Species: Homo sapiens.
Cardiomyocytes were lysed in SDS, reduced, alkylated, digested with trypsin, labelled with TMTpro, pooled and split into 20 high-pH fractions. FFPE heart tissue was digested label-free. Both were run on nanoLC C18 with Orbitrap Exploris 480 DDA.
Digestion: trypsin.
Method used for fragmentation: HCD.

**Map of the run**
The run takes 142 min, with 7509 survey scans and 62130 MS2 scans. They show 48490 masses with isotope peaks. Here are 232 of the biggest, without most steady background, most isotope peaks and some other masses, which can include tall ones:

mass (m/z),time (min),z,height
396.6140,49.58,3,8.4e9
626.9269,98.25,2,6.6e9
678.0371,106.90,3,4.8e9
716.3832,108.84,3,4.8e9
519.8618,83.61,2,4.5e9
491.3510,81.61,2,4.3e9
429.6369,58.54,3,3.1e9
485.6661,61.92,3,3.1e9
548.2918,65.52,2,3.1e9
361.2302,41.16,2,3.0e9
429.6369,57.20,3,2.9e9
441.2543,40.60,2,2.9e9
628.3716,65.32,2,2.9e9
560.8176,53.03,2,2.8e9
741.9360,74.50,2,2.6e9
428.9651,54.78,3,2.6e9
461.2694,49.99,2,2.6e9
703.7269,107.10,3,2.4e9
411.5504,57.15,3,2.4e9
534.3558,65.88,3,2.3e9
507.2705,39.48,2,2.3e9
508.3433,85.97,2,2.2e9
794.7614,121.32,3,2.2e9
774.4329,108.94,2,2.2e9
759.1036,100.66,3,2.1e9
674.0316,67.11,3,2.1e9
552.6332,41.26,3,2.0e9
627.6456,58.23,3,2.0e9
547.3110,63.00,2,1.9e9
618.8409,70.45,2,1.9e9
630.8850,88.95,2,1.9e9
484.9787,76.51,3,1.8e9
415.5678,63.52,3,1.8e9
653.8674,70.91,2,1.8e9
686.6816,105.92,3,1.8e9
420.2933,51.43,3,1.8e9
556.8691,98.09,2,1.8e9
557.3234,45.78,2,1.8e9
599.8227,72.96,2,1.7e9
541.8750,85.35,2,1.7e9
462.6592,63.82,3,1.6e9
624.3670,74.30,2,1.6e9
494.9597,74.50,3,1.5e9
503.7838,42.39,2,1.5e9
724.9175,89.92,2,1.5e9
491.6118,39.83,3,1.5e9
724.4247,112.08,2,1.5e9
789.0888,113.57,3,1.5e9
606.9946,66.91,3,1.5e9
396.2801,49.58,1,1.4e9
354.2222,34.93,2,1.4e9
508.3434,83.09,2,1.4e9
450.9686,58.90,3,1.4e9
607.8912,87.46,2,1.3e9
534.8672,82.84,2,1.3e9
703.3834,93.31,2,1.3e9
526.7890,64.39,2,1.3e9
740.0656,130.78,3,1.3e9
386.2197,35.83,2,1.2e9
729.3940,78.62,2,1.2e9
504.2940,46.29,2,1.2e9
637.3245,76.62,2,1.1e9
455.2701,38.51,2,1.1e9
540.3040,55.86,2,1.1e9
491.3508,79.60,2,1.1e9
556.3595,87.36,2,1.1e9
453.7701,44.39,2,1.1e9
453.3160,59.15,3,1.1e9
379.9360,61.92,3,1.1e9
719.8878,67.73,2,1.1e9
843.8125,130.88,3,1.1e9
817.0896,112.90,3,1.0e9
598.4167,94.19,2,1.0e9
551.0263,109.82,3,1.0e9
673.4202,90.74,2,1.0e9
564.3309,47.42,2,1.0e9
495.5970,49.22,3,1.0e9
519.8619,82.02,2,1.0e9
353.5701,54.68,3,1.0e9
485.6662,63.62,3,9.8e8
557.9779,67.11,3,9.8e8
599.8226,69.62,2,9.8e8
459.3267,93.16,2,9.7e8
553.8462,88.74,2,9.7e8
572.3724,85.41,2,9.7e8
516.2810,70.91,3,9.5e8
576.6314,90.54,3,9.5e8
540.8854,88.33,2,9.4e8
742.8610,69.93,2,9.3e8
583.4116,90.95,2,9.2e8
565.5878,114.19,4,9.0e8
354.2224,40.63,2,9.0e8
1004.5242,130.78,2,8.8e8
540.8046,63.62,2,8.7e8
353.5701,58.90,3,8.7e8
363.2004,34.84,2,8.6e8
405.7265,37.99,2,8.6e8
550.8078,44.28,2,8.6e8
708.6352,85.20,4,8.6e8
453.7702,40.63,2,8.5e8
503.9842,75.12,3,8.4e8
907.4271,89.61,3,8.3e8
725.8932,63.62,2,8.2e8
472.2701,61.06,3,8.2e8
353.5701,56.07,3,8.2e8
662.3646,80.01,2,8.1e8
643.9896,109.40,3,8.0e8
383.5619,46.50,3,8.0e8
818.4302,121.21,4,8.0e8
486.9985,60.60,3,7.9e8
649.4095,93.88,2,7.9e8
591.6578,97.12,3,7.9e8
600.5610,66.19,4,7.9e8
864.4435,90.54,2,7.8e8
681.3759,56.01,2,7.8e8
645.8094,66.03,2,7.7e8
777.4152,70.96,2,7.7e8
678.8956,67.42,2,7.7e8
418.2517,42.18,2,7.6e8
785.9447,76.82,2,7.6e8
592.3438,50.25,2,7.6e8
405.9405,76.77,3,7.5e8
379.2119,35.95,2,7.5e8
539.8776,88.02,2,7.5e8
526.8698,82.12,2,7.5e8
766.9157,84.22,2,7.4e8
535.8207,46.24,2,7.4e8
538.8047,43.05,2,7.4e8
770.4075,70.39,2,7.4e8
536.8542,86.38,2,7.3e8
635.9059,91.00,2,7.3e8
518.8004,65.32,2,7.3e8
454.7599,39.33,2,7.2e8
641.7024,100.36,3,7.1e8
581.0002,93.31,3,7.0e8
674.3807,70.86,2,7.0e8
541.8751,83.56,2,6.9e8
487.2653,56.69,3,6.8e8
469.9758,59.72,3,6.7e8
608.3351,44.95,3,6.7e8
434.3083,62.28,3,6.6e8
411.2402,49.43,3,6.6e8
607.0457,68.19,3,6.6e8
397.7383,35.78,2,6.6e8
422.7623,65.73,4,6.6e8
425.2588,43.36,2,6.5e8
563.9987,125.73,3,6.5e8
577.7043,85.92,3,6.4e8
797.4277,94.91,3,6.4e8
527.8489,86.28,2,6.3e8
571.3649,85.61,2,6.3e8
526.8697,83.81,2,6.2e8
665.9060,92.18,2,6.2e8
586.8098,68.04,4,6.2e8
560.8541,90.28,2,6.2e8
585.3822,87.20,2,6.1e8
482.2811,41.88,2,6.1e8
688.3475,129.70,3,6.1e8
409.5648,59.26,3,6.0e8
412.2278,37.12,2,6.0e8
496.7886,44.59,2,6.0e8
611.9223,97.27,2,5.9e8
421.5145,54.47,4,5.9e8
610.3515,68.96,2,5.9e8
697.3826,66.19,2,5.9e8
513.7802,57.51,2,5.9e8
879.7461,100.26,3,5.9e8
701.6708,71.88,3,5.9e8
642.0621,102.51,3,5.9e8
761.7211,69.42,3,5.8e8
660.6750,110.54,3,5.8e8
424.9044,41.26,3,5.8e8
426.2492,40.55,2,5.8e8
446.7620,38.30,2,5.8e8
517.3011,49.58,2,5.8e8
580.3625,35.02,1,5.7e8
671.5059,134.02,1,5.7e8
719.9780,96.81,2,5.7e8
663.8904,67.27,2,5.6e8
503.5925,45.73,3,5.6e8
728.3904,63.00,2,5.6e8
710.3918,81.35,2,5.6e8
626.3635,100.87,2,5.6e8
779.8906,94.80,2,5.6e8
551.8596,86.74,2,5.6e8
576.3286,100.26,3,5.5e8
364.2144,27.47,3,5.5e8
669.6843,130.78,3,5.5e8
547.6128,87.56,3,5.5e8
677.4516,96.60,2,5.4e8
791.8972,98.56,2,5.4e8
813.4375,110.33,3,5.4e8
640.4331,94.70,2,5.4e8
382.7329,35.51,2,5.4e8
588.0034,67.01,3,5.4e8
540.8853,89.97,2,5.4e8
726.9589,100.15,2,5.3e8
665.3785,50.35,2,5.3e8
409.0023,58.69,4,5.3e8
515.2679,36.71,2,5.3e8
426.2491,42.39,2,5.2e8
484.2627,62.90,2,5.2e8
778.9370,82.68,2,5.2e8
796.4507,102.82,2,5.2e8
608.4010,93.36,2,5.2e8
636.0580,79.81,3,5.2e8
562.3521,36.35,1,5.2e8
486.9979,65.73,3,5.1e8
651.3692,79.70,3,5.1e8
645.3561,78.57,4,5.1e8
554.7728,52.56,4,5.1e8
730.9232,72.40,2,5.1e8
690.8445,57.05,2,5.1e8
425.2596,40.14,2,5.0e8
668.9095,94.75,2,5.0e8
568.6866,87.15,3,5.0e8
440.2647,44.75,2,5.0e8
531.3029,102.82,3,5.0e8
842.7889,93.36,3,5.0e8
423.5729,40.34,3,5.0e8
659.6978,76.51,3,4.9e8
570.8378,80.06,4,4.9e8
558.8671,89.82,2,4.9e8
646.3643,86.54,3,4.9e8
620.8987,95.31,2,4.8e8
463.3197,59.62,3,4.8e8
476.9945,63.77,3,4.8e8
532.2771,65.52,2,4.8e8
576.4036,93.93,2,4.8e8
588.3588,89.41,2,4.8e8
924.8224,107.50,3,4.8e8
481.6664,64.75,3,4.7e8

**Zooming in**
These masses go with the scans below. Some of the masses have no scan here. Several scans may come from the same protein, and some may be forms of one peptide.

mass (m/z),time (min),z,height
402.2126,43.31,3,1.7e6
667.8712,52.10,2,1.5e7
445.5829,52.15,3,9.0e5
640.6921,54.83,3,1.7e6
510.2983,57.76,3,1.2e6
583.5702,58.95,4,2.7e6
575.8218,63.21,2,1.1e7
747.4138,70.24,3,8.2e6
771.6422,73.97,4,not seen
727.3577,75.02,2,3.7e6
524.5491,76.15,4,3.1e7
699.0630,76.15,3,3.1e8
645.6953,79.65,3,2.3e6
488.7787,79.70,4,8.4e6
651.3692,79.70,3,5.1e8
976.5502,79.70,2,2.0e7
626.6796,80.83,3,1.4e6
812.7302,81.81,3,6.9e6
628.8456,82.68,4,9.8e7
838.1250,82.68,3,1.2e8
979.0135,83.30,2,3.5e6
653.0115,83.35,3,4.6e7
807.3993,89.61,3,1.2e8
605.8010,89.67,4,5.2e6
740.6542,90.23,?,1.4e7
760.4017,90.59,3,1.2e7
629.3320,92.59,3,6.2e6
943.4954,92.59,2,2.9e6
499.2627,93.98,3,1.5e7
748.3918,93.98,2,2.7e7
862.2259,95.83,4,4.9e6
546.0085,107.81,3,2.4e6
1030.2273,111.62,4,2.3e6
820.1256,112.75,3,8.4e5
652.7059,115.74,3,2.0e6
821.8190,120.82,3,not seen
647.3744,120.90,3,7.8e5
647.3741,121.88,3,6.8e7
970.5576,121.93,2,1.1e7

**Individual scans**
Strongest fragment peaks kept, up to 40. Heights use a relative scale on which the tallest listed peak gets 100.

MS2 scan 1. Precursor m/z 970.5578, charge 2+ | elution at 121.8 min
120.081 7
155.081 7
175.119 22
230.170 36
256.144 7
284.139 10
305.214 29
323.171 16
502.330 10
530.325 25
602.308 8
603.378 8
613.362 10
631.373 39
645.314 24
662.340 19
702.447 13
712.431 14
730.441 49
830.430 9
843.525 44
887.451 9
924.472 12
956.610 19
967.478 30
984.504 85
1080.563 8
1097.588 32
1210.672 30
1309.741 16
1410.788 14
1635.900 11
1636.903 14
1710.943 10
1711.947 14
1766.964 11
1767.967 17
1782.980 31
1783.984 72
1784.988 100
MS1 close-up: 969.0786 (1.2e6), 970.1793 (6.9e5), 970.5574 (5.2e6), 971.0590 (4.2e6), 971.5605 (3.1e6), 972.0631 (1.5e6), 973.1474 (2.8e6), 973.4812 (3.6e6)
Fragment matches:
* 120.081 = immonium F
* 155.081 = int PG
* 175.119 = y(1)
* 256.144 = int PW-28
* 284.139 = int PW
* 305.214 = whole tag
* 323.171 = int PGPA
* 502.330 = a(2)
* 530.325 = b(2)
* 603.378 = a(3)
* 613.362 = b(3)-18
* 631.373 = b(3)
* 645.314 = y(5)-17
* 662.340 = y(5)
* 702.447 = a(4)
* 712.431 = b(4)-18
* 730.441 = b(4)
* 830.430 = y(7)
* 843.525 = b(5)
* 887.451 = y(8)
* 956.610 = b(6)
* 967.478 = y(9)-17
* 984.504 = y(9)
* 1080.563 = y(10)-17
* 1097.588 = y(10)
* 1210.672 = y(11)
* 1309.741 = y(12)
* 1410.788 = y(13)
Candidate: (tmtpro)-PQTVILPGPAPWGFR (confidence 0.99)

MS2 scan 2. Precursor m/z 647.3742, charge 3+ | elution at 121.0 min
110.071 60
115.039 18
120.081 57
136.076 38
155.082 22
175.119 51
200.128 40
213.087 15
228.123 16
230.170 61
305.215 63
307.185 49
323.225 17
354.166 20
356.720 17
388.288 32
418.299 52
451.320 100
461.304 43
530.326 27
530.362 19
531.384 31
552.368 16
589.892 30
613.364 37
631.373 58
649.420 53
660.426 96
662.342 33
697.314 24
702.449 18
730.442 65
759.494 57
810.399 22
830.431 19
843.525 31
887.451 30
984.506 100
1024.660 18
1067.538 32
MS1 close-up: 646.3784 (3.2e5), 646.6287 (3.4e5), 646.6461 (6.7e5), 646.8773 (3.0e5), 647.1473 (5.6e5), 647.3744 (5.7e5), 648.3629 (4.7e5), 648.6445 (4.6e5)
The same neutral mass as scan 1, in a different charge state. Shared peaks include that scan's b(3), b(4), b(5), y(1), y(5), y(7), y(8) and y(9).
Fragment matches:
* 120.081 = immonium F
* 175.119 = y(1)
* 305.215 = whole tag
* 530.326 = b(2)
* 613.364 = b(3)-18
* 631.373 = b(3)
* 662.342 = y(5)
* 702.449 = a(4)
* 730.442 = b(4)
* 830.431 = y(7)
* 843.525 = b(5)
* 887.451 = y(8)
* 984.506 = y(9)
Candidate: (tmtpro)-PQTVILPGPAPWGFR (confidence 0.99)

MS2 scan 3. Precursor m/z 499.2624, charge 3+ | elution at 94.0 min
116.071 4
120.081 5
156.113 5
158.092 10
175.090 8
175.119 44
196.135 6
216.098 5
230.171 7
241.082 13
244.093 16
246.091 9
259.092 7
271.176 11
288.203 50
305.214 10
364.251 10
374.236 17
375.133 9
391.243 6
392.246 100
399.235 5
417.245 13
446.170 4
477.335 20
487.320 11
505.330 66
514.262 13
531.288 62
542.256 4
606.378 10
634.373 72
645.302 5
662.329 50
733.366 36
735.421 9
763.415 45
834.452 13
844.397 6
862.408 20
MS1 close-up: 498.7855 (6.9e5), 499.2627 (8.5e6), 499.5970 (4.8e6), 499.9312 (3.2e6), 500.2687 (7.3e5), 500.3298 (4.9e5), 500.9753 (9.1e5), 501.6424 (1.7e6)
Fragment matches:
* 158.092 = y(1)-17
* 175.119 = y(1)
* 216.098 = int NE-28
* 241.082 = int EE-18
* 244.093 = int NE
* 246.091 = int MN
* 259.092 = int EE
* 271.176 = y(2)-17
* 288.203 = y(2)
* 305.214 = whole tag
* 364.251 = a(1)
* 375.133 = int MNE
* 392.246 = b(1)
* 399.235 = y(3)-18
* 417.245 = y(3)
* 446.170 = int EAMN
* 477.335 = a(2)
* 487.320 = b(2)-18
* 505.330 = b(2)
* 514.262 = y(4)-17
* 531.288 = y(4)
* 606.378 = a(3)
* 634.373 = b(3)
* 645.302 = y(5)-17
* 662.329 = y(5)
* 733.366 = y(6)
* 735.421 = a(4)
* 763.415 = b(4)
* 834.452 = b(5)
* 844.397 = y(7)-18
* 862.408 = y(7)
Candidate: (tmtpro)-SIEEAMNEIR (confidence 0.99)

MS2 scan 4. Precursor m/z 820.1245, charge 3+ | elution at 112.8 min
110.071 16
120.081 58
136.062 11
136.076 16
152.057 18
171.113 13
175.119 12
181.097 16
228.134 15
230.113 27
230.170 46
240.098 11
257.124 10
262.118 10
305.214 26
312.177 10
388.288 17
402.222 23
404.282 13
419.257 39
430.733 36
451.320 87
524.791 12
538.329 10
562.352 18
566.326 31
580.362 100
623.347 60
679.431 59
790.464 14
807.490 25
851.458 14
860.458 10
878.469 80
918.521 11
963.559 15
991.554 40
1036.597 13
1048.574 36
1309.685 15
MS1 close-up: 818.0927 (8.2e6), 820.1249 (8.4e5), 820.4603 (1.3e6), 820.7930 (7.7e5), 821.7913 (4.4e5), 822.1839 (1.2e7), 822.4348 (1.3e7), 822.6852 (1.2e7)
Fragment matches:
* 120.081 = immonium F
* 171.113 = int GI
* 228.134 = int QV
* 230.113 = int TQ
* 257.124 = int QQ
* 262.118 = int GFG
* 305.214 = whole tag
* 419.257 = b(1)
* 451.320 = y(1)
* 538.329 = a(2)
* 562.352 = y(2)-18
* 566.326 = b(2)
* 580.362 = y(2)
* 623.347 = b(3)
* 679.431 = y(3)
* 790.464 = y(4)-17
* 807.490 = y(4)
* 860.458 = b(6)-18
* 878.469 = b(6)
* 918.521 = y(15)^2
* 963.559 = a(7)
* 991.554 = b(7)
* 1036.597 = y(6)
* 1048.574 = b(8)
* 1309.685 = b(11)
Candidate: (tmtpro)-NFGPTGIGFGGLTQQVEK(tmtpro) (confidence 0.99)

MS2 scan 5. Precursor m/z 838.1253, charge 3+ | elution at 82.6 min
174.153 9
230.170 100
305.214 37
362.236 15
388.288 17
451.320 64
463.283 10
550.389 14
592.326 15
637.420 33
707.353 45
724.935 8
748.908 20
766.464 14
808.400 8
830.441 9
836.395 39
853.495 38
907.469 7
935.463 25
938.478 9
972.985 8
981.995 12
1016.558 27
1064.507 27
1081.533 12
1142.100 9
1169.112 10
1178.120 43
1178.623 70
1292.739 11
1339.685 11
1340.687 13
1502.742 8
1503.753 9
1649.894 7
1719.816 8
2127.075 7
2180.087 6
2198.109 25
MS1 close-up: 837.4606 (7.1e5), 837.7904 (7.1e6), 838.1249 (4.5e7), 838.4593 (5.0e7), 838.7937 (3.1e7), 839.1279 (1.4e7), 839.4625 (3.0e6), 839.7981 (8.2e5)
Fragment matches:
* 305.214 = whole tag
* 362.236 = b(1)
* 451.320 = y(1)
* 463.283 = b(2)
* 550.389 = y(2)
* 592.326 = b(3)
* 637.420 = y(3)
* 707.353 = b(4)
* 724.935 = y(7)^2
* 748.908 = b(8)^2
* 766.464 = y(4)
* 808.400 = a(5)
* 830.441 = b(9)^2
* 836.395 = b(5)
* 853.495 = y(5)
* 907.469 = a(6)
* 935.463 = b(6)
* 938.478 = b(11)^2
* 972.985 = b(12)-18^2
* 981.995 = b(12)^2
* 1016.558 = y(6)
* 1064.507 = b(7)
Candidate: (tmtpro)-GTEDEVEK(tmtpro)YSESVK(tmtpro) (confidence 0.99)

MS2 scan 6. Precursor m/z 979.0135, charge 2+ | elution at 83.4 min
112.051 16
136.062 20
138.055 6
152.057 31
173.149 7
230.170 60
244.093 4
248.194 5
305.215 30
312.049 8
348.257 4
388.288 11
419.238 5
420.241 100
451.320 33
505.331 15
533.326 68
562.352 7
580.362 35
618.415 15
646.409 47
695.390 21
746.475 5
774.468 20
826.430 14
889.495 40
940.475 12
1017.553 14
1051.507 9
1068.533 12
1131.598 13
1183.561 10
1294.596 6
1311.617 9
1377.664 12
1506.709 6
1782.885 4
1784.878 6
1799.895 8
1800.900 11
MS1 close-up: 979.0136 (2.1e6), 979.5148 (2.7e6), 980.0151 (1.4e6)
Fragment matches:
* 244.093 = int QD
* 305.215 = whole tag
* 420.241 = b(1)
* 451.320 = y(1)
* 505.331 = a(2)
* 533.326 = b(2)
* 562.352 = y(2)-18
* 580.362 = y(2)
* 618.415 = a(3)
* 646.409 = b(3)
* 695.390 = y(3)
* 746.475 = a(4)
* 774.468 = b(4)
* 826.430 = y(4)
* 889.495 = b(5)
* 940.475 = y(5)
* 1017.553 = b(6)
* 1051.507 = y(6)-17
* 1068.533 = y(6)
* 1131.598 = b(7)
* 1183.561 = y(7)
* 1294.596 = y(8)-17
* 1311.617 = y(8)
* 1377.664 = b(9)
* 1506.709 = b(10)
Candidate: (tmtpro)-DLIQDQNMDEK(tmtpro) (confidence 0.99)

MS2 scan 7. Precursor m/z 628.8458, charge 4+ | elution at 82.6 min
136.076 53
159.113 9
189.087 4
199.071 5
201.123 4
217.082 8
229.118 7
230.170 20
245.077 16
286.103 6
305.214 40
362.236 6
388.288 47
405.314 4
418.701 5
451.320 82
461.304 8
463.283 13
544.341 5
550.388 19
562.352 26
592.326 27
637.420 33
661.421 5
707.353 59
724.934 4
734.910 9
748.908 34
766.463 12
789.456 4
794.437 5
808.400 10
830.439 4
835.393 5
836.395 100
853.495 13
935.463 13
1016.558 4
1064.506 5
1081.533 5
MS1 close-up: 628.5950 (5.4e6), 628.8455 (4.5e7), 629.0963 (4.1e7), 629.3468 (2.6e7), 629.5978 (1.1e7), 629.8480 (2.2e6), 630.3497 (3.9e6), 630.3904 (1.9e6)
Same neutral mass as scan 5, in a different charge state and at about the same time. Recurring here: that scan's b(9)^2, y(1), y(2), y(3), y(4), y(5), y(6) and y(7)^2.
Fragment matches:
* 136.076 = immonium Y
* 189.087 = int SE-28
* 199.071 = int SE-18
* 201.123 = int EV-28
* 217.082 = int SE
* 229.118 = int EV
* 245.077 = int ED
* 305.214 = whole tag
* 362.236 = b(1)
* 451.320 = y(1)
* 463.283 = b(2)
* 544.341 = int EK(tmtpro)-18
* 550.388 = y(2)
* 562.352 = int EK(tmtpro)
* 592.326 = b(3)
* 637.420 = y(3)
* 661.421 = int VEK(tmtpro)
* 707.353 = b(4)
* 724.934 = y(7)^2
* 748.908 = b(8)^2
* 766.463 = y(4)
* 789.456 = y(8)^2
* 808.400 = a(5)
* 830.439 = b(9)^2
* 836.395 = b(5)
* 853.495 = y(5)
* 935.463 = b(6)
* 1016.558 = y(6)
* 1064.506 = b(7)
Candidate: (tmtpro)-GTEDEVEK(tmtpro)YSESVK(tmtpro) (confidence 0.99)

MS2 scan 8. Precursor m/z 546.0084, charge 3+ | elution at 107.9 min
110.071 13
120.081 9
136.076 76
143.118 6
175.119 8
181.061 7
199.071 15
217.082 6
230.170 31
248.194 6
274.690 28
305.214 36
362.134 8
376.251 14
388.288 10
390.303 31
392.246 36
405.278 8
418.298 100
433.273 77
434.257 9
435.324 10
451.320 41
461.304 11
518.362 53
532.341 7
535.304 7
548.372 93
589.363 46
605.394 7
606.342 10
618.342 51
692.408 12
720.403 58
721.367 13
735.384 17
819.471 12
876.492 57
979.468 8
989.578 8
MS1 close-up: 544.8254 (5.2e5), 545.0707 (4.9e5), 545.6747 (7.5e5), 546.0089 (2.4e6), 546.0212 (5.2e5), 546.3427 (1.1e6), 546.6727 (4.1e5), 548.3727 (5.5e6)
Fragment matches:
* 274.690 = y(2)^2
* 305.214 = whole tag
* 390.303 = a(1)
* 418.298 = b(1)
* 451.320 = y(1)
* 532.341 = b(2)
* 548.372 = y(2)
* 589.363 = b(3)
* 692.408 = a(4)
* 720.403 = b(4)
* 819.471 = b(5)
* 876.492 = b(6)
* 989.578 = b(7)
Candidate: (tmtpro)-INGMVGLVPK(tmtpro) (confidence 0.99)

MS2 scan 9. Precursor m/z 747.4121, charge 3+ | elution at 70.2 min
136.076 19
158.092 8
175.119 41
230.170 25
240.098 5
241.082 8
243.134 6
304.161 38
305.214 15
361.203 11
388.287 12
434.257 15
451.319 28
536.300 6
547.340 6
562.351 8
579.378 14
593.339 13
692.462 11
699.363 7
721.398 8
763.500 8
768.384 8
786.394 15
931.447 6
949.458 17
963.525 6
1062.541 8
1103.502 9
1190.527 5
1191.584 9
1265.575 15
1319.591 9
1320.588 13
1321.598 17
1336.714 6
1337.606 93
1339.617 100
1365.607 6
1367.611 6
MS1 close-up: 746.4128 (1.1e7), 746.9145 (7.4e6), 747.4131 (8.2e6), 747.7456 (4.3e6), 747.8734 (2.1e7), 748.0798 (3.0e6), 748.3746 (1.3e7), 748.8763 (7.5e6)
Fragment matches:
* 305.214 = whole tag
* 361.203 = b(3)^2
* 451.319 = y(1)
* 562.351 = y(2)-17
* 579.378 = y(2)
* 593.339 = b(2)
* 692.462 = y(3)
* 721.398 = b(3)
* 763.500 = y(4)
* 963.525 = b(5)
Candidate: C(cam)K(tmtpro)QLEEEQQALQK(tmtpro) (confidence 0.99)

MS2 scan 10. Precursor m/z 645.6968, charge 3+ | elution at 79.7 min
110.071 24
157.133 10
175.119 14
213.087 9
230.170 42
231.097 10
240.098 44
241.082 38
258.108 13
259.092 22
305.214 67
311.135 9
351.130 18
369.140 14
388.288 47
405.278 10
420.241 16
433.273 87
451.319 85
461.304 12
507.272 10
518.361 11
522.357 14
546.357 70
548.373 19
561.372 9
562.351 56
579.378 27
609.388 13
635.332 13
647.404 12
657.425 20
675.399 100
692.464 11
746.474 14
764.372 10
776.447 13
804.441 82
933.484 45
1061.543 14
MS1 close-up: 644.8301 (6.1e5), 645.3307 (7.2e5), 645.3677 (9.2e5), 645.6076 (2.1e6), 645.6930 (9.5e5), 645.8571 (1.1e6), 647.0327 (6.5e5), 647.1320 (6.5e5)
Fragment matches: none
Candidate: unidentified

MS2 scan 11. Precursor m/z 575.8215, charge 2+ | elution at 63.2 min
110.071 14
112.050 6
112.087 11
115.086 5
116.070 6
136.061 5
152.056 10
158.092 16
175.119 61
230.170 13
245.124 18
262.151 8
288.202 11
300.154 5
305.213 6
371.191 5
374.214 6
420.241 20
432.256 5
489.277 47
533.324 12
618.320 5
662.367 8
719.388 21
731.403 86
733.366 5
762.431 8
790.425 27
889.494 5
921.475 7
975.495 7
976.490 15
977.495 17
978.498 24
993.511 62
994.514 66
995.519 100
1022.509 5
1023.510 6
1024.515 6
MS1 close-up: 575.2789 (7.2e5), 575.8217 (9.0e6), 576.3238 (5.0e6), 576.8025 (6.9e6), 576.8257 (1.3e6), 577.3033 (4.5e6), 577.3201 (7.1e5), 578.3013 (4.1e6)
Fragment matches:
* 112.087 = immonium R-17
* 158.092 = y(1)-17
* 175.119 = y(1)
* 245.124 = y(2)-17
* 262.151 = y(2)
* 300.154 = int LEG
* 305.213 = whole tag
* 371.191 = int LEGA
* 420.241 = b(1)
* 432.256 = y(4)
* 489.277 = y(5)
* 533.324 = b(2)
* 618.320 = y(6)
* 662.367 = b(3)
* 719.388 = b(4)
* 731.403 = y(7)
* 762.431 = a(5)
* 790.425 = b(5)
* 889.494 = b(6)
Candidate: (tmtpro)-DLEGAVSR (confidence 0.99)

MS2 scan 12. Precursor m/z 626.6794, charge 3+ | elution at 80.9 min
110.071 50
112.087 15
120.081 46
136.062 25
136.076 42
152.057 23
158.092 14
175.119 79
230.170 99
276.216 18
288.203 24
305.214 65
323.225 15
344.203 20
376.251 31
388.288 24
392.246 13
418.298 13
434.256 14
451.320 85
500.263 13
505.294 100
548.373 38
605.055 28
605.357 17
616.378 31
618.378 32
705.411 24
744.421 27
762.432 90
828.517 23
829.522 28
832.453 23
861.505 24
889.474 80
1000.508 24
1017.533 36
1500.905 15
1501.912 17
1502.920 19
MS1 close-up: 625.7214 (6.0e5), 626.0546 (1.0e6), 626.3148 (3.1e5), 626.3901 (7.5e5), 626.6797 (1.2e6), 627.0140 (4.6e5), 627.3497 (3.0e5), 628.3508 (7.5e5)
Fragment matches:
* 112.087 = immonium R-17
* 158.092 = y(1)-17
* 175.119 = y(1)
* 288.203 = y(2)
* 305.214 = whole tag
* 376.251 = b(1)
* 500.263 = y(9)-18^2
* 505.294 = b(2)
* 616.378 = y(5)
* 618.378 = b(3)
* 705.411 = b(4)
* 744.421 = b(5)-18
* 762.432 = b(5)
* 832.453 = y(7)
* 861.505 = b(6)
* 889.474 = y(8)
* 1000.508 = y(9)-17
* 1017.533 = y(9)
Candidate: (tmtpro)-AEISGVQGSETQVLR (confidence 0.99)

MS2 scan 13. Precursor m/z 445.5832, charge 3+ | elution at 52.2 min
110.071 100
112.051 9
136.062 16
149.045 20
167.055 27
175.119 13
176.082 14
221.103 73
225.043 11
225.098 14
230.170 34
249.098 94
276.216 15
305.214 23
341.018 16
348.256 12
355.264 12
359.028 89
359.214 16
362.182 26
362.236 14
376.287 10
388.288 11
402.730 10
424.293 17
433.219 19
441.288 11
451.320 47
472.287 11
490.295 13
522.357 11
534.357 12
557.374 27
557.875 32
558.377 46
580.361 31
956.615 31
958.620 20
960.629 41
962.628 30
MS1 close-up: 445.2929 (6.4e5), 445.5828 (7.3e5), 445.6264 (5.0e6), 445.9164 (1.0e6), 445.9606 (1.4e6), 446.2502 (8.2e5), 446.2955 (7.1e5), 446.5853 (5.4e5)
Fragment matches:
* 175.119 = y(1)
* 305.214 = whole tag
* 362.236 = b(1)
* 472.287 = b(2)-18
* 490.295 = b(2)
Candidate: (tmtpro)-GQVSEGGQLR (confidence 0.90)

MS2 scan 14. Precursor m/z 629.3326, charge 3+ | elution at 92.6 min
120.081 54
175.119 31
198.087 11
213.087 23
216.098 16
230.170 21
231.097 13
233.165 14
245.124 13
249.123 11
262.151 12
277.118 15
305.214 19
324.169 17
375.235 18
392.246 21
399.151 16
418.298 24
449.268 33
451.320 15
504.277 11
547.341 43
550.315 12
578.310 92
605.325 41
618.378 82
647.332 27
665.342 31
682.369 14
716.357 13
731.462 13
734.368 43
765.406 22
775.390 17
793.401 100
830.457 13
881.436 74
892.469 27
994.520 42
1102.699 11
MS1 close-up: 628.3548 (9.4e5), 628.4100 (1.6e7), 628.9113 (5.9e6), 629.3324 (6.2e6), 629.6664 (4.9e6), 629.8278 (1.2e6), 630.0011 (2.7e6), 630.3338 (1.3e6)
Fragment matches:
* 120.081 = immonium F
* 175.119 = y(1)
* 198.087 = int SQ-18
* 213.087 = int ET-18
* 216.098 = int SQ
* 231.097 = int ET
* 245.124 = y(2)-17
* 249.123 = int FE-28
* 262.151 = y(2)
* 277.118 = int FE
* 305.214 = whole tag
* 375.235 = y(3)
* 392.246 = b(1)
* 449.268 = b(2)
* 504.277 = y(4)
* 550.315 = a(3)
* 578.310 = b(3)
* 605.325 = y(5)
* 647.332 = b(4)-18
* 665.342 = b(4)
* 716.357 = y(6)-18
* 734.368 = y(6)
* 765.406 = a(5)
* 775.390 = b(5)-18
* 793.401 = b(5)
* 881.436 = y(7)
* 892.469 = b(6)
* 994.520 = y(8)
Candidate: (tmtpro)-SGESQVLFETEISR (confidence 0.99)

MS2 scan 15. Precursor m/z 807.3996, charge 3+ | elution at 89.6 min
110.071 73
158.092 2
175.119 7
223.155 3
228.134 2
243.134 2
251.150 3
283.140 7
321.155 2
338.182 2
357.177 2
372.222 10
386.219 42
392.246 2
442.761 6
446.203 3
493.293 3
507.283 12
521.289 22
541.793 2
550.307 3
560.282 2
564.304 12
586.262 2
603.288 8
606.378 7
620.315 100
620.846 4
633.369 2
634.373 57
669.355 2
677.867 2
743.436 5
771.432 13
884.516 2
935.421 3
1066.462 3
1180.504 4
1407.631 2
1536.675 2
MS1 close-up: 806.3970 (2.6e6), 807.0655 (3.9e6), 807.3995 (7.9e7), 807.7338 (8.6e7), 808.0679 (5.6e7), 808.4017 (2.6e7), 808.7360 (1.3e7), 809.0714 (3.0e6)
Fragment matches:
* 110.071 = immonium H
* 158.092 = y(1)-17
* 175.119 = y(1)
* 223.155 = int LH-28
* 228.134 = int NL
* 243.134 = int EL
* 251.150 = int LH
* 283.140 = int PGQ
* 321.155 = y(2)-17
* 338.182 = y(2)
* 357.177 = int IEN
* 386.219 = b(4)^2
* 392.246 = b(1)
* 442.761 = b(5)^2
* 446.203 = int PGQY
* 493.293 = a(2)
* 507.283 = b(6)^2
* 521.289 = b(2)
* 564.304 = b(7)^2
* 603.288 = y(5)-17
* 606.378 = a(3)
* 620.315 = y(5)
* 620.846 = b(8)^2
* 634.373 = b(3)
* 669.355 = b(9)-17^2
* 677.867 = b(9)^2
* 743.436 = a(4)
* 771.432 = b(4)
* 884.516 = b(5)
* 935.421 = y(8)
* 1066.462 = y(9)
* 1180.504 = y(10)
* 1407.631 = y(12)
* 1536.675 = y(13)
Candidate: (tmtpro)-SELHIENLNMEADPGQYR (confidence 0.99)

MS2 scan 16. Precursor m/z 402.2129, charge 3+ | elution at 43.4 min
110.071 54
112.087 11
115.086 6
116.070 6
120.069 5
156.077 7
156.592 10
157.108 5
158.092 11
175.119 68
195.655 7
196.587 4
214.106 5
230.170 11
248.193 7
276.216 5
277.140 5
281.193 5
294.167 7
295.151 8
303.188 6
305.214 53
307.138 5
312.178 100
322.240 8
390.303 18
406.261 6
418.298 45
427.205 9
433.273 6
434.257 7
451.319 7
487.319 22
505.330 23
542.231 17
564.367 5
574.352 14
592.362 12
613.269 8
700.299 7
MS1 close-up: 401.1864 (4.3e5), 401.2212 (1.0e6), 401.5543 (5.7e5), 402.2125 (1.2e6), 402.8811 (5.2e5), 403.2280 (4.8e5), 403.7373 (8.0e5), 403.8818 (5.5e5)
Fragment matches:
* 110.071 = immonium H
* 112.087 = immonium R-17
* 156.592 = y(2)^2
* 157.108 = y(1)-18
* 158.092 = y(1)-17
* 175.119 = y(1)
* 214.106 = y(3)^2
* 294.167 = y(2)-18
* 295.151 = y(2)-17
* 305.214 = whole tag
* 307.138 = y(5)^2
* 312.178 = y(2)
* 390.303 = a(1)
* 418.298 = b(1)
* 427.205 = y(3)
* 487.319 = b(2)-18
* 505.330 = b(2)
* 542.231 = y(4)
* 564.367 = a(3)
* 574.352 = b(3)-18
* 592.362 = b(3)
* 613.269 = y(5)
* 700.299 = y(6)
Candidate: (tmtpro)-LSSADDHR (confidence 0.99)

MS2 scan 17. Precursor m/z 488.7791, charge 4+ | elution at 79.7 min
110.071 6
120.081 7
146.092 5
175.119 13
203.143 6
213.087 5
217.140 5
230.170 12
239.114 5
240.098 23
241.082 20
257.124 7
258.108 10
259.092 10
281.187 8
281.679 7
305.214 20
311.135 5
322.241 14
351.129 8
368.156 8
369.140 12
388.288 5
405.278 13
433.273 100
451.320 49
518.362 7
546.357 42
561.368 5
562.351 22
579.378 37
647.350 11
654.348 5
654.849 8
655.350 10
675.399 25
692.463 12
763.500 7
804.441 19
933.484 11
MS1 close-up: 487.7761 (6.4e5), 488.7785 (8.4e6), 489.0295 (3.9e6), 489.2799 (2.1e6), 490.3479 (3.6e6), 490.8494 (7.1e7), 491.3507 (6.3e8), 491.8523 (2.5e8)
Compared with scan 9, the neutral mass is about 288.13 Da lighter. Shared peaks include that scan's y(1), y(2), y(3) and y(4). Moved by the same mass: scan 9's b(3) to 433.273 (b(1) here), b(5) to 675.399 (b(3) here).
Fragment matches:
* 240.098 = int EQ-18
* 241.082 = int EE-18
* 257.124 = int QQ
* 258.108 = int EQ
* 259.092 = int EE
* 281.679 = y(2)-17^2
* 305.214 = whole tag
* 405.278 = a(1)
* 433.273 = b(1)
* 451.320 = y(1)
* 518.362 = a(2)
* 546.357 = b(2)
* 561.368 = y(2)-18
* 562.351 = y(2)-17
* 579.378 = y(2)
* 675.399 = b(3)
* 692.463 = y(3)
* 763.500 = y(4)
* 804.441 = b(4)
* 933.484 = b(5)
Candidate: (tmtpro)-QLEEEQQALQK(tmtpro) (confidence 0.99)

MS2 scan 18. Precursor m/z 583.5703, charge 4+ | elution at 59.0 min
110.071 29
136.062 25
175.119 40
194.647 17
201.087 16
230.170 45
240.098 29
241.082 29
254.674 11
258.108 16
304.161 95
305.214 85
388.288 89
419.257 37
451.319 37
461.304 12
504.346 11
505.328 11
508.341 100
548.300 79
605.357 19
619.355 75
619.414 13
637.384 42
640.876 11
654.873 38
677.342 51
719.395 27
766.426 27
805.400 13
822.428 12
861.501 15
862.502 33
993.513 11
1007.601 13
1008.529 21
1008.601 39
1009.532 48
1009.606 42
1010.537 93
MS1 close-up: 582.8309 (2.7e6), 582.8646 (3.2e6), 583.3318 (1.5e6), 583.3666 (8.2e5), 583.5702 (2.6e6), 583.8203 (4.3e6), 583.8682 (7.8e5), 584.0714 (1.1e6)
Fragment matches:
* 254.674 = y(2)^2
* 305.214 = whole tag
* 419.257 = b(1)
* 451.319 = y(1)
* 508.341 = y(2)
* 548.300 = b(2)
* 619.355 = b(5)^2
* 637.384 = y(3)
* 654.873 = b(6)^2
* 677.342 = b(3)
* 719.395 = b(7)^2
* 766.426 = y(4)
* 805.400 = b(4)
Candidate: (tmtpro)-NEEQK(tmtpro)AEQEEGK(tmtpro) (confidence 0.99)

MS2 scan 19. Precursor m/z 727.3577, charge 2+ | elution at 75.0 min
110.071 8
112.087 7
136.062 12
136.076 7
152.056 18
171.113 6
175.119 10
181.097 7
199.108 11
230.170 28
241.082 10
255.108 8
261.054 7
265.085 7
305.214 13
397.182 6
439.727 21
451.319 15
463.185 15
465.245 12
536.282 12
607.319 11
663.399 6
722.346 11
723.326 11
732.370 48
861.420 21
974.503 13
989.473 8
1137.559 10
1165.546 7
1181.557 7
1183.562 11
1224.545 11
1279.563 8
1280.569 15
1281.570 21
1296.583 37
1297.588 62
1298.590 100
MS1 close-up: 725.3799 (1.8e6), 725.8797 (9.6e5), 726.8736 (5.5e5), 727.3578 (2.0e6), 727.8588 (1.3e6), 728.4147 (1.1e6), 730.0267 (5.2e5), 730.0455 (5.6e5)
Fragment matches:
* 112.087 = immonium R-17
* 265.085 = y(2)
* 305.214 = whole tag
* 439.727 = b(5)^2
* 463.185 = y(4)
* 465.245 = b(1)
* 536.282 = b(2)
* 607.319 = b(3)
* 722.346 = b(4)
* 732.370 = y(6)
* 861.420 = b(5)-17
* 974.503 = b(6)-17
* 989.473 = y(9)
Candidate: (tmtpro)-C(cam)AADRLPTMD (confidence 0.99)

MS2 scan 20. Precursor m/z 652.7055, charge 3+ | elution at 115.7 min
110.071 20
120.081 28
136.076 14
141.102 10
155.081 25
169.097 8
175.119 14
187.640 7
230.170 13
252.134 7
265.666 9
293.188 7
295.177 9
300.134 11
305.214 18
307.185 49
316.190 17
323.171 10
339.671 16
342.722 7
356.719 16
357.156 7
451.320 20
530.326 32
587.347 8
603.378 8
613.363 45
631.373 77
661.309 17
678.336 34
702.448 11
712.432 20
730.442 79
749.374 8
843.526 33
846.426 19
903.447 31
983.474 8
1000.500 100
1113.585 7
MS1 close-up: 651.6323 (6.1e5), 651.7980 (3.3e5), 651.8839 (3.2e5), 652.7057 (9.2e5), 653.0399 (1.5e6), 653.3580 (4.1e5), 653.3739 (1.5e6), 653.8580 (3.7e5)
Fragment matches:
* 120.081 = immonium F
* 141.102 = int PA-28
* 155.081 = int PG
* 169.097 = int PA
* 175.119 = y(1)
* 252.134 = int PGP
* 300.134 = int P(ox)W
* 305.214 = whole tag
* 323.171 = int PGPA
* 339.671 = y(5)^2
* 357.156 = int P(ox)WG
* 530.326 = b(2)
* 603.378 = a(3)
* 613.363 = b(3)-18
* 631.373 = b(3)
* 661.309 = y(5)-17
* 678.336 = y(5)
* 702.448 = a(4)
* 712.432 = b(4)-18
* 730.442 = b(4)
* 749.374 = y(6)
* 843.526 = b(5)
* 846.426 = y(7)
* 903.447 = y(8)
* 983.474 = y(9)-17
* 1000.500 = y(9)
* 1113.585 = y(10)
Candidate: (tmtpro)-PQTVILPGPAP(ox)WGFR (confidence 0.45); else (tmtpro)-PQTVILPGPAPW(ox)GFR (confidence 0.30); else anything else (confidence 0.25)

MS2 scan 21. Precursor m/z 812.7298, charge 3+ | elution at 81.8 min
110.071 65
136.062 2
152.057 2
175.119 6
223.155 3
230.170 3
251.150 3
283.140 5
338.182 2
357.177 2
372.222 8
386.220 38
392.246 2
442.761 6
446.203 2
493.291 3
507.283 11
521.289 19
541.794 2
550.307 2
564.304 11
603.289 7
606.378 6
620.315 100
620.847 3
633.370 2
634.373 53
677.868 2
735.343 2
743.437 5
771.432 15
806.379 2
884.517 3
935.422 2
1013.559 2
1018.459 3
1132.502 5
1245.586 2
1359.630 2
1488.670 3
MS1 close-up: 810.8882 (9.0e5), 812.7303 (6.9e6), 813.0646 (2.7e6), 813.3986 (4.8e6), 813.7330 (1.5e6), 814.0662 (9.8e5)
Relative to scan 15, this peptide measures about 15.99 Da heavier. The peaks in common include that scan's b(6)^2, b(7)^2, b(8)^2, b(9)^2, y(1), y(2), y(5) and y(8).
Fragment matches:
* 110.071 = immonium H
* 175.119 = y(1)
* 223.155 = int LH-28
* 251.150 = int LH
* 283.140 = int PGQ
* 338.182 = y(2)
* 357.177 = int IEN
* 386.220 = b(4)^2
* 392.246 = b(1)
* 442.761 = b(5)^2
* 446.203 = int PGQY
* 493.291 = a(2)
* 507.283 = b(6)^2
* 521.289 = b(2)
* 564.304 = b(7)^2
* 603.289 = y(5)-17
* 606.378 = a(3)
* 620.315 = y(5)
* 620.847 = b(8)^2
* 634.373 = b(3)
* 677.868 = b(9)^2
* 735.343 = y(6)
* 743.437 = a(4)
* 771.432 = b(4)
* 806.379 = y(7)
* 884.517 = b(5)
* 935.422 = y(8)
* 1013.559 = b(6)
* 1018.459 = y(9)-64
* 1132.502 = y(10)-64
* 1245.586 = y(11)-64
* 1359.630 = y(12)-64
* 1488.670 = y(13)-64
Candidate: (tmtpro)-SELHIENLNM(ox)EADPGQYR (confidence 0.99)

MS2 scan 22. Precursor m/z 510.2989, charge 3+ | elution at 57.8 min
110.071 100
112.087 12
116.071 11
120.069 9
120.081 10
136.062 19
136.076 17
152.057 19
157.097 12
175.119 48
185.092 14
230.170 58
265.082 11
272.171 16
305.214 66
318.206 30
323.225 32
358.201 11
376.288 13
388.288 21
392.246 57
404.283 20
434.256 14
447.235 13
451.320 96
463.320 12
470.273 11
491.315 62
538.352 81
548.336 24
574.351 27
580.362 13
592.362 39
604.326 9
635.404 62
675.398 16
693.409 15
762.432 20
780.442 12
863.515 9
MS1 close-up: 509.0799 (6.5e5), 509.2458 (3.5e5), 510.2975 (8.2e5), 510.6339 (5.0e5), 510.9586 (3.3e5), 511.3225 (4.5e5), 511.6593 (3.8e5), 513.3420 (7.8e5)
Fragment matches:
* 157.097 = int PS-28
* 185.092 = int PS
* 305.214 = whole tag
* 318.206 = y(3)^2
* 392.246 = b(1)
* 451.320 = y(1)
* 463.320 = a(2)
* 491.315 = b(2)
* 538.352 = y(2)
* 574.351 = b(3)-18
* 592.362 = b(3)
* 635.404 = y(3)
* 675.398 = b(4)-18
* 693.409 = b(4)
* 762.432 = b(5)-18
* 780.442 = b(5)
Candidate: (tmtpro)-SVTTSNPSK(tmtpro) (confidence 0.99)

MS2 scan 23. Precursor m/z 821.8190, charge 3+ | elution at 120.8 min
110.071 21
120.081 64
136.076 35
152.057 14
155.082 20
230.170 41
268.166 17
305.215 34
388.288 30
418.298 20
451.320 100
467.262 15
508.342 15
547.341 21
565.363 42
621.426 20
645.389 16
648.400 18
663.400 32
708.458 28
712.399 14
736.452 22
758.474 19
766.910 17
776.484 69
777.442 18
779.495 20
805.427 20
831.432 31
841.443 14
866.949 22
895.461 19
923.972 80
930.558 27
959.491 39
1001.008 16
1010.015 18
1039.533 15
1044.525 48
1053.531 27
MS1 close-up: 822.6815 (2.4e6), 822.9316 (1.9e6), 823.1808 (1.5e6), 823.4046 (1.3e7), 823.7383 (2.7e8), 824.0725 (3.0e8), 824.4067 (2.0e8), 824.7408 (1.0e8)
Fragment matches:
* 268.166 = int LPG
* 305.215 = whole tag
* 418.298 = b(1)
* 451.320 = y(1)
* 467.262 = int PGLAQ
* 621.426 = y(3)
* 645.389 = b(4)-18
* 663.400 = b(4)
* 708.458 = y(4)
* 758.474 = b(5)-18
* 776.484 = b(5)
* 779.495 = y(5)
* 930.558 = b(7)
Candidate: (tmtpro)-LASSLPGLAQISNQASGLK(tmtpro) (confidence 0.90)

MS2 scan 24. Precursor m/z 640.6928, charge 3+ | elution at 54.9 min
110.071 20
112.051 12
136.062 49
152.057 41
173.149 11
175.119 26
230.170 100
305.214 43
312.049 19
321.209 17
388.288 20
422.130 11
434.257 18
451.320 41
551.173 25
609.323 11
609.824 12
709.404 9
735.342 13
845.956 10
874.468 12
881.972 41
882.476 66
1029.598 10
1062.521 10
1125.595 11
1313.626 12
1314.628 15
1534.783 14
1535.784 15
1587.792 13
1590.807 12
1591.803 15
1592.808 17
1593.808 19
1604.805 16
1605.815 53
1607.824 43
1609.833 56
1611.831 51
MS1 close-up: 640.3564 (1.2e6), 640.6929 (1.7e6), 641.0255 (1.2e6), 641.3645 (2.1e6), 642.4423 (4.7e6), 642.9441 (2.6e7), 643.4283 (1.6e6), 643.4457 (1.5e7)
Fragment matches:
* 305.214 = whole tag
* 434.257 = b(1)
* 451.320 = y(1)
* 709.404 = y(3)
Candidate: (tmtpro)-ESEEK(tmtpro)EEK(tmtpro) (confidence 0.90)

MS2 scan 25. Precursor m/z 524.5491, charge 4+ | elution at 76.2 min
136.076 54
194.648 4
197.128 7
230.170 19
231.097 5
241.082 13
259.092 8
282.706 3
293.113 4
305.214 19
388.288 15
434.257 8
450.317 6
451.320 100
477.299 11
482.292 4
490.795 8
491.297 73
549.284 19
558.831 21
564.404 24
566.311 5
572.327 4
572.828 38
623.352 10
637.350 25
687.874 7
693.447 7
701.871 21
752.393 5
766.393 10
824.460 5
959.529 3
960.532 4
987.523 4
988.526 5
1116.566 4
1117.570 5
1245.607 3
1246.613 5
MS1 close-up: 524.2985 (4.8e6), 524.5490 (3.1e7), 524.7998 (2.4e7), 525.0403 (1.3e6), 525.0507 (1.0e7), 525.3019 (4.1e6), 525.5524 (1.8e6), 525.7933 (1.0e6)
Fragment matches:
* 136.076 = immonium Y
* 231.097 = int EE-28
* 241.082 = int EE-18
* 259.092 = int EE
* 282.706 = y(2)^2
* 293.113 = int YE
* 305.214 = whole tag
* 434.257 = b(1)
* 451.320 = y(1)
* 482.292 = b(3)-18^2
* 491.297 = b(3)^2
* 549.284 = b(2)
* 564.404 = y(2)
* 572.828 = b(4)^2
* 637.350 = b(5)^2
* 693.447 = y(3)
* 701.871 = b(6)^2
* 766.393 = b(7)^2
Candidate: (tmtpro)-EDK(tmtpro)YEEEIK(tmtpro) (confidence 0.99)

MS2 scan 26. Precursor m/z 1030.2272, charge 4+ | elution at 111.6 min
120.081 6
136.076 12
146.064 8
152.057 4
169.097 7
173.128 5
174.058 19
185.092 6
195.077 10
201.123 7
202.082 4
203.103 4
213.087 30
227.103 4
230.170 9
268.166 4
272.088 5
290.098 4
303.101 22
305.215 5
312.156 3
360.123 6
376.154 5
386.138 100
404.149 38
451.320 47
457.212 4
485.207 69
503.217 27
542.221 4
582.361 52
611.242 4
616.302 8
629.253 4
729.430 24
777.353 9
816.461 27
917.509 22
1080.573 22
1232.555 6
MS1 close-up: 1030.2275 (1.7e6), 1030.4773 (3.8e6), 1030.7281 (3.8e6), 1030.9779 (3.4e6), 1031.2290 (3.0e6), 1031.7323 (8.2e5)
Fragment matches:
* 120.081 = immonium F
* 136.076 = immonium Y
* 146.064 = a(1)
* 169.097 = int PA
* 173.128 = int TV-28
* 174.058 = b(1)
* 185.092 = int SP
* 201.123 = int TV
* 202.082 = int SN
* 227.103 = int PE
* 268.166 = int PAV
* 272.088 = int SSD-18
* 290.098 = int SSD
* 303.101 = b(2)
* 305.215 = whole tag
* 376.154 = a(3)
* 386.138 = b(3)-18
* 404.149 = b(3)
* 451.320 = y(1)
* 485.207 = b(4)-18
* 503.217 = b(4)
* 542.221 = int PESNN
* 582.361 = y(2)
* 616.302 = b(5)
* 629.253 = int PESNNS
* 729.430 = y(3)
* 816.461 = y(4)
* 917.509 = y(5)
* 1080.573 = y(6)
Candidate: (ac)-METVISSDSSPAVENEHPQETPESNNSVYTSFMK(tmtpro) (confidence 0.90)

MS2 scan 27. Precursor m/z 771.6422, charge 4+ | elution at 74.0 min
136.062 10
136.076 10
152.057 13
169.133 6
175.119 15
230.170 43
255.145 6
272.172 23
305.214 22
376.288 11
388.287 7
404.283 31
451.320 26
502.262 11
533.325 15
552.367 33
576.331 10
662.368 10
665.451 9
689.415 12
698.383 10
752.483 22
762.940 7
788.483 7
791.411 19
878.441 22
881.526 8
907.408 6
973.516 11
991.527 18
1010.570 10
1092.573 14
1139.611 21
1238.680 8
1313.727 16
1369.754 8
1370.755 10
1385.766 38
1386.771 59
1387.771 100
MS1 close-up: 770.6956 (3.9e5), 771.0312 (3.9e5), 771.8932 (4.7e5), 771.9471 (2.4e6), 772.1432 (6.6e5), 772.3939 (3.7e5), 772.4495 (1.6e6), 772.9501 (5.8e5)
Fragment matches:
* 175.119 = y(1)
* 255.145 = y(2)-17
* 272.172 = y(2)
* 305.214 = whole tag
* 502.262 = y(4)
Candidate: (tmtpro)-LK(tmtpro)AEEMDTEDRPEASGVDTEPR (confidence 0.60); else anything else (confidence 0.40)
Looks chimeric with: (tmtpro)-VEEESITK(tmtpro) [z=2] - y(1) 451.320, b(2) 533.325, y(2) 552.367, b(3) 662.368, y(3) 665.451, y(4) 752.483, b(4) 791.411, b(5) 878.441, y(5) 881.526, b(6) 991.527, y(6) 1010.570, b(7) 1092.573, y(7) 1139.611

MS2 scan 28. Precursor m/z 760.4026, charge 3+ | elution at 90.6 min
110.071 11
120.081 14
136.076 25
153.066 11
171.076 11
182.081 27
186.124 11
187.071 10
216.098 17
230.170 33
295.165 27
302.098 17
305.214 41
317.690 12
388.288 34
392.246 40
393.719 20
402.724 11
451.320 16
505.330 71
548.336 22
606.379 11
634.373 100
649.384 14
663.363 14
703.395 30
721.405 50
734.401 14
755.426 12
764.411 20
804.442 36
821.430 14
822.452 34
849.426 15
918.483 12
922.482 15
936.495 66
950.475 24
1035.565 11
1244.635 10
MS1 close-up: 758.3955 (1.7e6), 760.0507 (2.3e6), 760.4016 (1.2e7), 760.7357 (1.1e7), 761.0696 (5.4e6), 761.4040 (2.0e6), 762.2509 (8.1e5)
Fragment matches:
* 136.076 = immonium Y
* 182.081 = y(1)
* 187.071 = int GE
* 216.098 = int TN
* 295.165 = y(2)
* 302.098 = int DGE
* 305.214 = whole tag
* 392.246 = b(1)
* 505.330 = b(2)
* 548.336 = int DK(tmtpro)
* 606.379 = a(3)
* 634.373 = b(3)
* 649.384 = int TDK(tmtpro)
* 663.363 = int DK(tmtpro)D
* 703.395 = b(4)-18
* 721.405 = b(4)
* 734.401 = int K(tmtpro)DGE
* 764.411 = int TDK(tmtpro)D
* 804.442 = b(5)-18
* 822.452 = b(5)
* 918.483 = b(6)-18
* 936.495 = b(6)
* 1035.565 = b(7)
* 1244.635 = y(8)
Candidate: (tmtpro)-SLESTNVTDK(tmtpro)DGELY (confidence 0.99)

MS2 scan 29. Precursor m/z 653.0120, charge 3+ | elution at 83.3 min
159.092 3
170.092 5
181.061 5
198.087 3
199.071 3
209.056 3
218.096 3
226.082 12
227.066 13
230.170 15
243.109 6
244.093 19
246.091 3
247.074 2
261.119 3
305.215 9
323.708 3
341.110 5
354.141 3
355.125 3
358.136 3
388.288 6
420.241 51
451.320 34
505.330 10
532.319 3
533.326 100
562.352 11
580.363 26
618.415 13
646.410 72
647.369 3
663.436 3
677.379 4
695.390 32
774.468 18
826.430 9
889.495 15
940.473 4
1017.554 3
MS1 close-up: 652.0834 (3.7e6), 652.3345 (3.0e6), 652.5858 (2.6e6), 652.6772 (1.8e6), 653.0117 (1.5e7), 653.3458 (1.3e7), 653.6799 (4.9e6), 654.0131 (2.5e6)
The same neutral mass as scan 6, at another charge and at about the same time. The peaks in common include that scan's b(4), b(5), b(6), y(1), y(2), y(3), y(4) and y(5).
Fragment matches:
* 218.096 = int NM-28
* 243.109 = int QN
* 244.093 = int QD
* 246.091 = int NM
* 247.074 = int MD
* 305.215 = whole tag
* 358.136 = int DQN
* 420.241 = b(1)
* 451.320 = y(1)
* 505.330 = a(2)
* 533.326 = b(2)
* 562.352 = y(2)-18
* 580.363 = y(2)
* 618.415 = a(3)
* 646.410 = b(3)
* 677.379 = y(3)-18
* 695.390 = y(3)
* 774.468 = b(4)
* 826.430 = y(4)
* 889.495 = b(5)
* 940.473 = y(5)
* 1017.554 = b(6)
Candidate: (tmtpro)-DLIQDQNMDEK(tmtpro) (confidence 0.99)

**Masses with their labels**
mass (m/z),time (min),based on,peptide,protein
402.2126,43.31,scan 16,(tmtpro)-LSSADDHR,HSPA13
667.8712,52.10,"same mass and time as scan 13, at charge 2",(tmtpro)-GQVSEGGQLR,SNX27
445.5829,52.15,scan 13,(tmtpro)-GQVSEGGQLR,SNX27
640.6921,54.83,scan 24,(tmtpro)-ESEEK(tmtpro)EEK(tmtpro),PNN
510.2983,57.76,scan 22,(tmtpro)-SVTTSNPSK(tmtpro),CSRP3
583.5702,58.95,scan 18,(tmtpro)-NEEQK(tmtpro)AEQEEGK(tmtpro),PNN
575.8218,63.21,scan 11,(tmtpro)-DLEGAVSR,PNN
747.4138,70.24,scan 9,C(cam)K(tmtpro)QLEEEQQALQK(tmtpro),TPM2
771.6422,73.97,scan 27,(tmtpro)-LK(tmtpro)AEEMDTEDRPEASGVDTEPR (uncertain),"EHBP1L1, if the peptide is right"
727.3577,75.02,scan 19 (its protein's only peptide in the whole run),(tmtpro)-C(cam)AADRLPTMD,SUMF1 (rests on one peptide)
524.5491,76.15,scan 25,(tmtpro)-EDK(tmtpro)YEEEIK(tmtpro),TPM2 (or a close relative)
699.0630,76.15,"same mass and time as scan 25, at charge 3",(tmtpro)-EDK(tmtpro)YEEEIK(tmtpro),TPM2 (or a close relative)
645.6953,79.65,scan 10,not assigned,-
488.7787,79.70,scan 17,(tmtpro)-QLEEEQQALQK(tmtpro),TPM2
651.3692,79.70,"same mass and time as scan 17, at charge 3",(tmtpro)-QLEEEQQALQK(tmtpro),TPM2
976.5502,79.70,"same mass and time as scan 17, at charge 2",(tmtpro)-QLEEEQQALQK(tmtpro),TPM2
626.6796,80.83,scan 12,(tmtpro)-AEISGVQGSETQVLR,EHBP1L1
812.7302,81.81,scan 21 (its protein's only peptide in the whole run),(tmtpro)-SELHIENLNM(ox)EADPGQYR,BSG (rests on one peptide)
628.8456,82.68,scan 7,(tmtpro)-GTEDEVEK(tmtpro)YSESVK(tmtpro),TPM2
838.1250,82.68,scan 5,(tmtpro)-GTEDEVEK(tmtpro)YSESVK(tmtpro),TPM2
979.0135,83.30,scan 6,(tmtpro)-DLIQDQNMDEK(tmtpro),PNN
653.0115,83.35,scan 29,(tmtpro)-DLIQDQNMDEK(tmtpro),PNN
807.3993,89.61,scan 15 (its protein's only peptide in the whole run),(tmtpro)-SELHIENLNMEADPGQYR,BSG (rests on one peptide)
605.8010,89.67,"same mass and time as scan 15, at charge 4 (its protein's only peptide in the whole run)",(tmtpro)-SELHIENLNMEADPGQYR,BSG (rests on one peptide)
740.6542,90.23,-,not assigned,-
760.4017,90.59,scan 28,(tmtpro)-SLESTNVTDK(tmtpro)DGELY,CSRP3
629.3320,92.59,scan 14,(tmtpro)-SGESQVLFETEISR,HSPA13
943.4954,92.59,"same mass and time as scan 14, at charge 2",(tmtpro)-SGESQVLFETEISR,HSPA13
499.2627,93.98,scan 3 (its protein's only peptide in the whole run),(tmtpro)-SIEEAMNEIR,SPAG7 (rests on one peptide)
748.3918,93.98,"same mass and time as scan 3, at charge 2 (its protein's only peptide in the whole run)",(tmtpro)-SIEEAMNEIR,SPAG7 (rests on one peptide)
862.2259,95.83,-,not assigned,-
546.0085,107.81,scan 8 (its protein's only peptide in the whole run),(tmtpro)-INGMVGLVPK(tmtpro),NCK1 (rests on one peptide)
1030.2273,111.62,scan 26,(ac)-METVISSDSSPAVENEHPQETPESNNSVYTSFMK(tmtpro),PRKAG1
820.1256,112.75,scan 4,(tmtpro)-NFGPTGIGFGGLTQQVEK(tmtpro),CSRP3
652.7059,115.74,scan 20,(tmtpro)-PQTVILPGPAP(ox)WGFR (only a guess),"PDLIM3, if the peptide is right"
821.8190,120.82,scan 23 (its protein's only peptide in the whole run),(tmtpro)-LASSLPGLAQISNQASGLK(tmtpro),KANSL3 (rests on one peptide)
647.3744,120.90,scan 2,(tmtpro)-PQTVILPGPAPWGFR,PDLIM3
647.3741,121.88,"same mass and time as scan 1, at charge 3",(tmtpro)-PQTVILPGPAPWGFR,PDLIM3
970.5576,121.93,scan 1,(tmtpro)-PQTVILPGPAPWGFR,PDLIM3

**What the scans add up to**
- Scans 4, 22 and 28: 3 peptides of Cysteine and glycine-rich protein 3 (CSRP3, P50461). These scans cover residues 101-109, 153-167 and 175-192 of its 194 residues.
- Scans 5, 7, 9, 17 and 25: 4 peptides of Tropomyosin beta chain (TPM2, P07951). These scans cover residues 36-48, 52-65 and 218-226 of its 284 residues. 1 of the peptides could also come from a close relative.
- Scans 6, 11, 18, 24 and 29: 4 peptides of Pinin (PNN, Q9H307). These scans cover residues 78-85, 127-137, 300-311 and 457-464 of its 717 residues.
- Scans 14 and 16: 2 peptides of Heat shock 70 kDa protein 13 (HSPA13, P48723). These scans cover residues 333-340 and 354-367 of its 471 residues.